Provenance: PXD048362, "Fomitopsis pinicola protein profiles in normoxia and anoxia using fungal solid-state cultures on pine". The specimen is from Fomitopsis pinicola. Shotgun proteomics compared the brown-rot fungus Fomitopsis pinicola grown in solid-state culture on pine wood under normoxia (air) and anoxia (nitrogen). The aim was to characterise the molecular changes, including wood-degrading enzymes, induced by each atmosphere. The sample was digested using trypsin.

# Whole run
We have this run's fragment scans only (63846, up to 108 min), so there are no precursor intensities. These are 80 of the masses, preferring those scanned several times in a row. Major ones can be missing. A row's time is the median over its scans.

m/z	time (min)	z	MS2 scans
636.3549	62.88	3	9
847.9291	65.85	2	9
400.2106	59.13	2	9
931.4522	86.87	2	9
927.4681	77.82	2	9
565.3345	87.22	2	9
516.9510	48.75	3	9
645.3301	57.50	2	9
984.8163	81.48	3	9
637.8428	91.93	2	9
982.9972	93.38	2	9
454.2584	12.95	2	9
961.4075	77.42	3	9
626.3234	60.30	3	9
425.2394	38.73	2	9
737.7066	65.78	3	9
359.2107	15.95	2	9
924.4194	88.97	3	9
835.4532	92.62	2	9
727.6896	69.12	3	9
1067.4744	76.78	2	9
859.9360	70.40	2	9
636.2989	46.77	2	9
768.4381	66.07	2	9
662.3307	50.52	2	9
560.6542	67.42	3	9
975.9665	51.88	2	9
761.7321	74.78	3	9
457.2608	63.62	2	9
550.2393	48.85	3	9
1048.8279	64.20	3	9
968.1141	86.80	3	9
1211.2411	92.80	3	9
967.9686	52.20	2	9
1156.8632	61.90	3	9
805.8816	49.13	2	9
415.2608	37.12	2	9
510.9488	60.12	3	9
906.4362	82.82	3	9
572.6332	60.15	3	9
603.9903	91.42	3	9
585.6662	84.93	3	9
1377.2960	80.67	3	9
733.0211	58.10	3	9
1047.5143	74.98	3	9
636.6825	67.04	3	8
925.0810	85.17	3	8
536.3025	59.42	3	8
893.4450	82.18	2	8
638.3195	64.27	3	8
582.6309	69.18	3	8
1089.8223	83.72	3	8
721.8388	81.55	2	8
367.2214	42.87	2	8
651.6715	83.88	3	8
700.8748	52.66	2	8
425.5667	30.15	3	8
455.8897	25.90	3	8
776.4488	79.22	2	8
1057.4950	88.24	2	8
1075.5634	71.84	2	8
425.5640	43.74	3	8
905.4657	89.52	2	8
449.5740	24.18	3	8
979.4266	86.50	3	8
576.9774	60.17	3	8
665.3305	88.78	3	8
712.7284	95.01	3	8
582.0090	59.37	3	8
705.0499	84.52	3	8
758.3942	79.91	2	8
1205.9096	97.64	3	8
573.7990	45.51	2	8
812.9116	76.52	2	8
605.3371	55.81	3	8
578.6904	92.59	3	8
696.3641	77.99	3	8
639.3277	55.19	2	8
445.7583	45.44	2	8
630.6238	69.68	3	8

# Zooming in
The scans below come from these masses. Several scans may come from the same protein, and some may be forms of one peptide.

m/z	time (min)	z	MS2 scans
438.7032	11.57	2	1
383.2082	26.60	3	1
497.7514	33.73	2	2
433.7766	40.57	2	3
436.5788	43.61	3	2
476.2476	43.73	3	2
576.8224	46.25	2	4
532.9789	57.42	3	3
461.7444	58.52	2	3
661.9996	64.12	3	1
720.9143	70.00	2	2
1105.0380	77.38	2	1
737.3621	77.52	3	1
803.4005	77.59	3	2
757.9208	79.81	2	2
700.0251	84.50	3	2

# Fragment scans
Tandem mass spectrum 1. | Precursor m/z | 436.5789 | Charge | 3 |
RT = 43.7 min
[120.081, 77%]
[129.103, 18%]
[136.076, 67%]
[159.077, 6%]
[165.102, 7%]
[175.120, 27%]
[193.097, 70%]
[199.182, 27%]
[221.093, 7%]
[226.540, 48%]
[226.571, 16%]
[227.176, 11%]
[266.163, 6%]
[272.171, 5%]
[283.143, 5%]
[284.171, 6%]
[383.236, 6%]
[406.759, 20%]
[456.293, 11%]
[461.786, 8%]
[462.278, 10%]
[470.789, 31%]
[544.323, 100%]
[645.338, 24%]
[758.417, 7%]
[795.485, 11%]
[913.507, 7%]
Top candidate: GYFQSIRPAIR (0.99)
Source protein: Argonaute-like protein (FOMPIDRAFT_1023402, S8ECS4, Fomitopsis schrenkii)
Fragment matches: 120.081 is immonium F; 136.076 is immonium Y; 175.120 is y1; 193.097 is a2; 221.093 is b2; 406.759 is y7++; 456.293 is y4; 461.786 is y8-H2O++; 462.278 is y8-NH3++; 470.789 is y8++; 544.323 is y9++; 795.485 is y7-NH3

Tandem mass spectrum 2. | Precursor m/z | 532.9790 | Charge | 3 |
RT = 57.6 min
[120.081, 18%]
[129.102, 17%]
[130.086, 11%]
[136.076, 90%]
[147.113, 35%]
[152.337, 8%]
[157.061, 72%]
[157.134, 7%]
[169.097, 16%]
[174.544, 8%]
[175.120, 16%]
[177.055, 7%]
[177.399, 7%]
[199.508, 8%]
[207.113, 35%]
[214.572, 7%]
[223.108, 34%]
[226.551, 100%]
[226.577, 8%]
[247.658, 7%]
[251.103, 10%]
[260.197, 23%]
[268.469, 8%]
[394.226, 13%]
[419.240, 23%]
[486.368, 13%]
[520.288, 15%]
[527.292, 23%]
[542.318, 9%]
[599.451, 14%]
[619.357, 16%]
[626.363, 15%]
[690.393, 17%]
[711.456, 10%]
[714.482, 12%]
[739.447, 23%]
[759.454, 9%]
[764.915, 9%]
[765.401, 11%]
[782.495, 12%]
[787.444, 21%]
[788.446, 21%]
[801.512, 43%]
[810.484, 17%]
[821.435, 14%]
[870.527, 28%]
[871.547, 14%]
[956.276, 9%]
Top candidate: RLQEVIAPAVFTPR (0.98)
Source protein: Argonaute-like protein (FOMPIDRAFT_1023402, S8ECS4, Fomitopsis schrenkii)
Fragment matches: 120.081 is immonium F; 175.120 is y1; 394.226 is y7++; 520.288 is y4; 527.292 is b4; 619.357 is y5; 626.363 is b5; 690.393 is y6; 711.456 is a6; 739.447 is b6; 787.444 is y7; 788.446 is y7 M+1; 810.484 is b7

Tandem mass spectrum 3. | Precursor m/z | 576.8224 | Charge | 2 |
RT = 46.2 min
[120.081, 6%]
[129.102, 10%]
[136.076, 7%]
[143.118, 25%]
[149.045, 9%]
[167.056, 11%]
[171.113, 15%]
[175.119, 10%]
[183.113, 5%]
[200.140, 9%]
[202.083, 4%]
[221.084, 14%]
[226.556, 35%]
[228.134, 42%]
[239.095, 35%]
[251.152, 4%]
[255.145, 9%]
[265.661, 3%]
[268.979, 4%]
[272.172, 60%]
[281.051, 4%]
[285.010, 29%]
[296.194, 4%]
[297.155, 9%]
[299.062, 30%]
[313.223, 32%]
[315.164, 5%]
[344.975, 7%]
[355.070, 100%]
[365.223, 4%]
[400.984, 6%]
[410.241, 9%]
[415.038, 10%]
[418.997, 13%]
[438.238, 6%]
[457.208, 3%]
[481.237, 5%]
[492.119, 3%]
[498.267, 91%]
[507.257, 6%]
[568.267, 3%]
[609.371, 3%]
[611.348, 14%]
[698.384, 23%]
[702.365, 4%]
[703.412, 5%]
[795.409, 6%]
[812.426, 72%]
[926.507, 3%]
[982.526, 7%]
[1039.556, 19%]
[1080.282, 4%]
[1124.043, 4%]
Top candidate: LGGINSIPEPR (0.99)
Source protein: Argonaute-like protein (FOMPIDRAFT_1023402, S8ECS4, Fomitopsis schrenkii)
Fragment matches: 143.118 is a2; 171.113 is b2; 175.119 is y1; 200.140 is a3; 202.083 is internal NS; 228.134 is b3; 255.145 is y2-NH3; 272.172 is y2; 297.155 is internal INS-H2O; 315.164 is internal INS; 438.238 is b5-NH3; 481.237 is y4-NH3; 498.267 is y4; 611.348 is y5; 698.384 is y6; 812.426 is y7; 982.526 is y9; 1039.556 is y10

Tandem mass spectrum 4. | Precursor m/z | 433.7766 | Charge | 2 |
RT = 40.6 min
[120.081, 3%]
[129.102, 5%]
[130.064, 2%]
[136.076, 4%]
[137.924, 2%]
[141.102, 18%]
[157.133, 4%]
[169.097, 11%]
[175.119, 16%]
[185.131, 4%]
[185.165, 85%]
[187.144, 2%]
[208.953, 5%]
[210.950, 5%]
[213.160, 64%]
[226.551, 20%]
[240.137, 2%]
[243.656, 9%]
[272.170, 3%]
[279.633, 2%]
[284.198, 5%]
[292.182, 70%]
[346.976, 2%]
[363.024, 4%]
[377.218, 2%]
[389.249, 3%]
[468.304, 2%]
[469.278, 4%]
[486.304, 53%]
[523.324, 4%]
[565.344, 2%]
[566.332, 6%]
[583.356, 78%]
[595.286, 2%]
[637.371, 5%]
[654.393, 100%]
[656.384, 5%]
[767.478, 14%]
Top candidate: VLAPPTLR (0.99)
Source protein: Argonaute-like protein (FOMPIDRAFT_1023402, S8ECS4, Fomitopsis schrenkii)
Fragment matches: 141.102 is internal AP-CO; 169.097 is internal AP; 175.119 is y1; 185.165 is a2; 213.160 is b2; 243.656 is y4++; 284.198 is b3; 292.182 is y5++; 389.249 is y3; 469.278 is y4-NH3; 486.304 is y4; 565.344 is y5-H2O; 566.332 is y5-NH3; 583.356 is y5; 637.371 is y6-NH3; 654.393 is y6; 767.478 is y7

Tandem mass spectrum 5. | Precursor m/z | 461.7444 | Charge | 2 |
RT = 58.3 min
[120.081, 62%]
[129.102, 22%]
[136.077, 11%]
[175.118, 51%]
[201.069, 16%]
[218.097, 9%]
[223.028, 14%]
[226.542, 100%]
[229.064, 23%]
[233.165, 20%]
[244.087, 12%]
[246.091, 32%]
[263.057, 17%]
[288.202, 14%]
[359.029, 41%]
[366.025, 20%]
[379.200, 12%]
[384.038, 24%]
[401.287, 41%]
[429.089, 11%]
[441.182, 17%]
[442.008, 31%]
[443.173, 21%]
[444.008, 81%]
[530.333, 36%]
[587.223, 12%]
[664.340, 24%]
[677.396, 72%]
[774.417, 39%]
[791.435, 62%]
Top candidate: MNFEIIR (0.99)
Source protein: Argonaute-like protein (FOMPIDRAFT_1023402, S8ECS4, Fomitopsis schrenkii)
Fragment matches: 120.081 is immonium F; 175.118 is y1; 218.097 is a2; 229.064 is b2-NH3; 246.091 is b2; 288.202 is y2; 401.287 is y3; 530.333 is y4; 677.396 is y5; 774.417 is y6-NH3; 791.435 is y6

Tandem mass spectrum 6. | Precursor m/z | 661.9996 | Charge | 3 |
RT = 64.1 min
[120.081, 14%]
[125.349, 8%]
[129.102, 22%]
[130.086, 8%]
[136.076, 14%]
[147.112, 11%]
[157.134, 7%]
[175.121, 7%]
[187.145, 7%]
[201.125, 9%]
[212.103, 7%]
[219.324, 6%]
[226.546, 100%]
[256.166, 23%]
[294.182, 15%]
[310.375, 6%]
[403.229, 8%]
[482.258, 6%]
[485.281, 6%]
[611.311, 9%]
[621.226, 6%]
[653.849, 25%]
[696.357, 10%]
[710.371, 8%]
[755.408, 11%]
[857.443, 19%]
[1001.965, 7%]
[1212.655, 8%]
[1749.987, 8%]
Top candidate: KQLDPNMTAQFVEFSTK (0.90)
Source protein: Argonaute-like protein (FOMPIDRAFT_1023402, S8ECS4, Fomitopsis schrenkii)
Fragment matches: 120.081 is b2-H2O++; 129.102 is y1-H2O; 130.086 is y1-NH3; 147.112 is y1; 482.258 is y4; 485.281 is b4; 611.311 is y5; 696.357 is b6; 710.371 is y6; 857.443 is y7

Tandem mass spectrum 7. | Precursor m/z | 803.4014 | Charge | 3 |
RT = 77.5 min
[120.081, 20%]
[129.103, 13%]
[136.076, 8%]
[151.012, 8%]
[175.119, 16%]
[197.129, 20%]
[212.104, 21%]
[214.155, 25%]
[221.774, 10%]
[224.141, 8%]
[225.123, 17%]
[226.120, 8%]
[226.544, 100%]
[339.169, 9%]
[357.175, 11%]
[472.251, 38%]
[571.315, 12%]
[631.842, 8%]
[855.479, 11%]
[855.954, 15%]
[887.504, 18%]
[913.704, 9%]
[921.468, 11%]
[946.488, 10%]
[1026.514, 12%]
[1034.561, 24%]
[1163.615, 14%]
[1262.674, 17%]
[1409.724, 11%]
Top candidate: QLDPNMTAQFVEFSTKVPAER (0.90)
Source protein: Argonaute-like protein (FOMPIDRAFT_1023402, S8ECS4, Fomitopsis schrenkii)
Fragment matches: 120.081 is immonium F; 175.119 is y1; 197.129 is internal VP; 212.104 is internal PN; 214.155 is a2; 224.141 is b2-H2O; 225.123 is b2-NH3; 339.169 is b3-H2O; 357.175 is b3; 472.251 is y4; 571.315 is y5; 631.842 is y11++; 887.504 is y8; 1026.514 is y18++; 1034.561 is y9; 1163.615 is y10; 1262.674 is y11; 1409.724 is y12

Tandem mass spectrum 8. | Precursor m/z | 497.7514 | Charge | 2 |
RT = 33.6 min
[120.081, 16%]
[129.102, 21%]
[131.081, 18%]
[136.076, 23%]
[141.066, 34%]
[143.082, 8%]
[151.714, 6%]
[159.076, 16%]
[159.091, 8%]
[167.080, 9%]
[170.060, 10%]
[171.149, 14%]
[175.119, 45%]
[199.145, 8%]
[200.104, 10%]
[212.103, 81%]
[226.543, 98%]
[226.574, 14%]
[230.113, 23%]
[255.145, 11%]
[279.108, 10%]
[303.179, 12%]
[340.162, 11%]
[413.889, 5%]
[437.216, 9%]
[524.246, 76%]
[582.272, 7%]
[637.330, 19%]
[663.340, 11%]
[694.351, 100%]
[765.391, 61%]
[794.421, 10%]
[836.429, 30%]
Top candidate: GTAAGISFDR (0.99)
Source protein: Argonaute-like protein (FOMPIDRAFT_1023402, S8ECS4, Fomitopsis schrenkii)
Fragment matches: 120.081 is immonium F; 131.081 is a2; 141.066 is b2-H2O; 143.082 is internal AA; 159.076 is b2; 175.119 is y1; 200.104 is internal AAG; 212.103 is b3-H2O; 230.113 is b3; 340.162 is b5-H2O; 437.216 is y3; 524.246 is y4; 637.330 is y5; 694.351 is y6; 765.391 is y7; 836.429 is y8

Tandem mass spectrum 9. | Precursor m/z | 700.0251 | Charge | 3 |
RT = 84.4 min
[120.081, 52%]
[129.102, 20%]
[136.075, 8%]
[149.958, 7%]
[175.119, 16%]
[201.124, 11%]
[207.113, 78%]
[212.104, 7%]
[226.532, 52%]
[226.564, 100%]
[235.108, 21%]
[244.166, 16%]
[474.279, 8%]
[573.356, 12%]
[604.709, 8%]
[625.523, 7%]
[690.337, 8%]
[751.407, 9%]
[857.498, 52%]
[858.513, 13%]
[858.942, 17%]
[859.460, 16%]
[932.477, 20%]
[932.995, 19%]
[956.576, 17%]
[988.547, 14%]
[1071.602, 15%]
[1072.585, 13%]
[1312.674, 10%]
Top candidate: SFFTDAETKDVGGGIVLWR (0.90)
Source protein: Argonaute-like protein (FOMPIDRAFT_1023402, S8ECS4, Fomitopsis schrenkii)
Fragment matches: 120.081 is immonium F; 175.119 is y1; 207.113 is a2; 235.108 is b2; 474.279 is y3; 573.356 is y4; 857.498 is y8; 858.942 is y16++; 932.477 is y17++; 956.576 is y9; 1071.602 is y10

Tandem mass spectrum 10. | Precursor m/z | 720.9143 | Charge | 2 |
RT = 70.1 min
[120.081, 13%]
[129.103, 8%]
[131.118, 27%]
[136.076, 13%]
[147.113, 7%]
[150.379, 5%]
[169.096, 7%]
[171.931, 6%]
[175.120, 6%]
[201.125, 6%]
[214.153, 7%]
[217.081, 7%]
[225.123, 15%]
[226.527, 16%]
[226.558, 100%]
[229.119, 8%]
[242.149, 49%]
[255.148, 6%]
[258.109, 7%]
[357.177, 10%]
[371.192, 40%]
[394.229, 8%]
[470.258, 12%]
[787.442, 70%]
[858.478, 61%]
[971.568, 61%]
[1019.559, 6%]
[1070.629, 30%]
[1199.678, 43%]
Compared with scan 2, the neutral mass is about 156.10 Da lighter. The peaks in common include scan 2's y1, y7 and y7++. Shifted by that mass: scan 2's b4 to 371.192 (b3 here), b5 to 470.258 (b4 here).
Top candidate: LQEVIAPAVFTPR (0.99)
Source protein: Argonaute-like protein (FOMPIDRAFT_1023402, S8ECS4, Fomitopsis schrenkii)
Fragment matches: 120.081 is immonium F; 169.096 is internal AP; 175.120 is y1; 201.125 is internal EV-CO; 214.153 is a2; 225.123 is b2-NH3; 229.119 is internal EV; 242.149 is b2; 255.148 is y2-NH3; 258.109 is internal QE; 357.177 is internal QEV; 371.192 is b3; 394.229 is y7++; 470.258 is b4; 787.442 is y7; 858.478 is y8; 971.568 is y9; 1070.629 is y10; 1199.678 is y11

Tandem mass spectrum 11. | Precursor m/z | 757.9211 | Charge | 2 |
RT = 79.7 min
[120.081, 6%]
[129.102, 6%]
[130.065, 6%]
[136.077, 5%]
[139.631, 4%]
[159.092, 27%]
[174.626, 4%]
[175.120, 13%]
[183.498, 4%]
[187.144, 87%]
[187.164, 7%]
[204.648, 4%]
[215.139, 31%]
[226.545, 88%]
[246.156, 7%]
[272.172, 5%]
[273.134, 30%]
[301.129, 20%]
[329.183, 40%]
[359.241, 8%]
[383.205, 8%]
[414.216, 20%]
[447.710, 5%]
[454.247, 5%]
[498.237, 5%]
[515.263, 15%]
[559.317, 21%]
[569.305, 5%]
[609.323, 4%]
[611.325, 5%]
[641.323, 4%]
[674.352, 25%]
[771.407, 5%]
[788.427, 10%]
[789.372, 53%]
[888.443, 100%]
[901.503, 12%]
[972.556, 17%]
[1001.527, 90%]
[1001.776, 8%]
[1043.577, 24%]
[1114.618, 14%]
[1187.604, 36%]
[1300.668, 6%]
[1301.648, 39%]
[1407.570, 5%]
Top candidate: LTWAAAINSEVLAR (0.99)
Source protein: Argonaute-like protein (FOMPIDRAFT_1023402, S8ECS4, Fomitopsis schrenkii)
Fragment matches: 159.092 is immonium W; 175.120 is y1; 187.144 is a2; 215.139 is b2; 246.156 is y2; 359.241 is y3; 383.205 is b3-H2O; 454.247 is b4-H2O; 771.407 is y7-NH3; 788.427 is y7; 901.503 is y8; 972.556 is y9; 1043.577 is y10; 1114.618 is y11
Another precursor seems to contribute: TINWLVDDAEIAR [z=2] - 329.183 is b3; 515.263 is b4; 559.317 is y5; 674.352 is y6; 789.372 is y7; 888.443 is y8; 1001.527 is y9; 1187.604 is y10; 1301.648 is y11

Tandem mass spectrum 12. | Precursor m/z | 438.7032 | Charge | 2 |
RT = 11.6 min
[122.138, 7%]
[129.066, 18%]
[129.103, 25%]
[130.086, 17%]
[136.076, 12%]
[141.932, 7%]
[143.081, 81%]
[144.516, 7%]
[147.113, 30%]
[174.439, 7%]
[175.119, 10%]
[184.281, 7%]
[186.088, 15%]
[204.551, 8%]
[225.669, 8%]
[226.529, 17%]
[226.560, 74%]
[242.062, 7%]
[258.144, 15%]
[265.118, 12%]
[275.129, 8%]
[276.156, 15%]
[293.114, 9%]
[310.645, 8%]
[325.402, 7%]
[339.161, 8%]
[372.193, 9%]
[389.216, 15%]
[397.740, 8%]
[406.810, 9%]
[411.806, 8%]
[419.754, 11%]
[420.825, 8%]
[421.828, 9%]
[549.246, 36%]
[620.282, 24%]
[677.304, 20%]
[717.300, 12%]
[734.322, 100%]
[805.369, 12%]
Top candidate: AAGGAC[Carbamidomethyl]NQK (0.99)
Source protein: Argonaute-like protein (FOMPIDRAFT_1023402, S8ECS4, Fomitopsis schrenkii)
Fragment matches: 129.066 is internal AG; 129.103 is y1-H2O; 130.086 is y1-NH3; 143.081 is b2; 147.113 is y1; 186.088 is internal AGG; 258.144 is y2-NH3; 275.129 is y4++; 310.645 is y5++; 339.161 is y6++; 372.193 is y3-NH3; 389.216 is y3; 549.246 is y4; 620.282 is y5; 677.304 is y6; 717.300 is y7-NH3; 734.322 is y7; 805.369 is y8

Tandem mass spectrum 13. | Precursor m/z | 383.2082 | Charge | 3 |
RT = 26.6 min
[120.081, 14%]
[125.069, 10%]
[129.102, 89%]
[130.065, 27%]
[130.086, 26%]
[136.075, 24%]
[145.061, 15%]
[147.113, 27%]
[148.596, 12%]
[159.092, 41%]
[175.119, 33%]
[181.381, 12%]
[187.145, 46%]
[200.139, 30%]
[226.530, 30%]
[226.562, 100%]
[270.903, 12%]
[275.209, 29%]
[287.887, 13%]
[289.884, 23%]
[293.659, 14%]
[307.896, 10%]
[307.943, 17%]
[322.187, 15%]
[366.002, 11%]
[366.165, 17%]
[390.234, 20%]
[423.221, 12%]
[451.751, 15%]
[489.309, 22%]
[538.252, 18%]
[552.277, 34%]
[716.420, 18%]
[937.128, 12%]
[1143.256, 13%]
Top candidate: SGTWNLVDKK (0.98)
Source protein: Argonaute-like protein (FOMPIDRAFT_1023402, S8ECS4, Fomitopsis schrenkii)
Fragment matches: 129.102 is y1-H2O; 130.086 is y1-NH3; 145.061 is b2; 147.113 is y1; 159.092 is immonium W; 275.209 is y2; 390.234 is y3; 451.751 is y7++; 489.309 is y4; 716.420 is y6

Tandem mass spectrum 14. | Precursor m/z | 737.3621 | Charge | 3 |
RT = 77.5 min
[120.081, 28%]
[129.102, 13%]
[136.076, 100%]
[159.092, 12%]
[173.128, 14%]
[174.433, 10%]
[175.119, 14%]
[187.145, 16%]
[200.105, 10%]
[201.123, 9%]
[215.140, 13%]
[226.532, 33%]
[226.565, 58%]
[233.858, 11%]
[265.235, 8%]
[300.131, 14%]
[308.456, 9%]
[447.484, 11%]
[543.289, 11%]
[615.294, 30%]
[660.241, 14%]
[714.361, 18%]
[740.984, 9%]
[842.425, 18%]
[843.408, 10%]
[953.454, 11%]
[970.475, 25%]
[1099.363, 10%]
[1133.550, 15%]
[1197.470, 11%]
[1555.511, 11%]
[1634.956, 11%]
Top candidate: NGQSITIAQYYQQVYNYR selected as M+1 (0.90)
Source protein: Argonaute-like protein (FOMPIDRAFT_1023402, S8ECS4, Fomitopsis schrenkii)
Fragment matches: 136.076 is immonium Y; 173.128 is internal SI-CO; 175.119 is y1; 187.145 is internal IT-CO; 200.105 is internal AQ; 201.123 is internal SI; 215.140 is internal IT; 300.131 is b3; 615.294 is y4; 714.361 is y5; 842.425 is y6; 953.454 is y7-NH3; 970.475 is y7; 1133.550 is y8

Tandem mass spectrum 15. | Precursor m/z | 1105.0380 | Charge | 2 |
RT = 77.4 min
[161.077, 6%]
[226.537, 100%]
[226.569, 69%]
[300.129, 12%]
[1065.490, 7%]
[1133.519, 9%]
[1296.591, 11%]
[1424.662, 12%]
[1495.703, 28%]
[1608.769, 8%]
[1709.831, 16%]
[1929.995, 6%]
Top candidate: NGQSITIAQYYQQVYNYR (0.90)
Source protein: Argonaute-like protein (FOMPIDRAFT_1023402, S8ECS4, Fomitopsis schrenkii)
Fragment matches: 300.129 is b3; 1133.519 is y8; 1296.591 is y9; 1424.662 is y10; 1495.703 is b13; 1608.769 is y12; 1709.831 is y13

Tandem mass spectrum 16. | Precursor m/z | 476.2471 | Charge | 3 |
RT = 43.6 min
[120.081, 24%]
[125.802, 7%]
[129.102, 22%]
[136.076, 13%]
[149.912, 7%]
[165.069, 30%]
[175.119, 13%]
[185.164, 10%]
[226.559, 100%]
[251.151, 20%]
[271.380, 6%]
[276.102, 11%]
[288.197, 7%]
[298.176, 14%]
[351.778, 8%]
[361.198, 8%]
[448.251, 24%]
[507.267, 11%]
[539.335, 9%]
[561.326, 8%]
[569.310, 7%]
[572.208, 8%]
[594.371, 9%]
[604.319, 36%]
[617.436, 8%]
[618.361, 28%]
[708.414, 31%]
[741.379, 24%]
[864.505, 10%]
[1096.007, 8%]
Top candidate: M[Oxidation]QPSLLHPFNAR (0.90)
Source protein: Argonaute-like protein (FOMPIDRAFT_1023402, S8ECS4, Fomitopsis schrenkii)
Fragment matches: 120.081 is immonium F; 175.119 is y1; 276.102 is b2; 298.176 is internal PSL; 507.267 is y4; 604.319 is y5; 741.379 is y6
Another precursor seems to contribute: GVRPAINVGLSVSR [z=3] - 448.251 is y4; 594.371 is b6; 618.361 is y6; 708.414 is b7; 864.505 is b9

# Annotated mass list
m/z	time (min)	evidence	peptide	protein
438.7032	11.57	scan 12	AAGGAC[Carbamidomethyl]NQK	Argonaute-like protein (S8ECS4)
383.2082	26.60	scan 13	SGTWNLVDKK	Argonaute-like protein (S8ECS4)
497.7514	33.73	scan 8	GTAAGISFDR	Argonaute-like protein (S8ECS4)
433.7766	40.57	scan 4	VLAPPTLR	Argonaute-like protein (S8ECS4)
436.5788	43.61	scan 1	GYFQSIRPAIR	Argonaute-like protein (S8ECS4)
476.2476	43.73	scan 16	M[Oxidation]QPSLLHPFNAR	Argonaute-like protein (S8ECS4)
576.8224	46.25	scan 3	LGGINSIPEPR	Argonaute-like protein (S8ECS4)
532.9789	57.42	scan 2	RLQEVIAPAVFTPR	Argonaute-like protein (S8ECS4)
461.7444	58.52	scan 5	MNFEIIR	Argonaute-like protein (S8ECS4)
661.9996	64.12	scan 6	KQLDPNMTAQFVEFSTK	Argonaute-like protein (S8ECS4)
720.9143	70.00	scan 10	LQEVIAPAVFTPR	Argonaute-like protein (S8ECS4)
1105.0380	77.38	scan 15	NGQSITIAQYYQQVYNYR	Argonaute-like protein (S8ECS4)
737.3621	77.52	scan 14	NGQSITIAQYYQQVYNYR selected as M+1	Argonaute-like protein (S8ECS4)
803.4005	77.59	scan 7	QLDPNMTAQFVEFSTKVPAER	Argonaute-like protein (S8ECS4)
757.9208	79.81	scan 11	LTWAAAINSEVLAR	Argonaute-like protein (S8ECS4)
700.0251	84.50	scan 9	SFFTDAETKDVGGGIVLWR	Argonaute-like protein (S8ECS4)

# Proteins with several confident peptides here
- Scans 1, 2, 3, 4, 5, 6, 7, 8, 9, 10, 11, 12, 13, 14, 15 and 16: 15 peptides of Argonaute-like protein (FOMPIDRAFT_1023402, S8ECS4, Fomitopsis schrenkii). These scans cover residues 103-123, 171-184, 209-250, 335-362, 395-416, 455-462, 476-485, 551-559 and 621-631 of its 916 residues.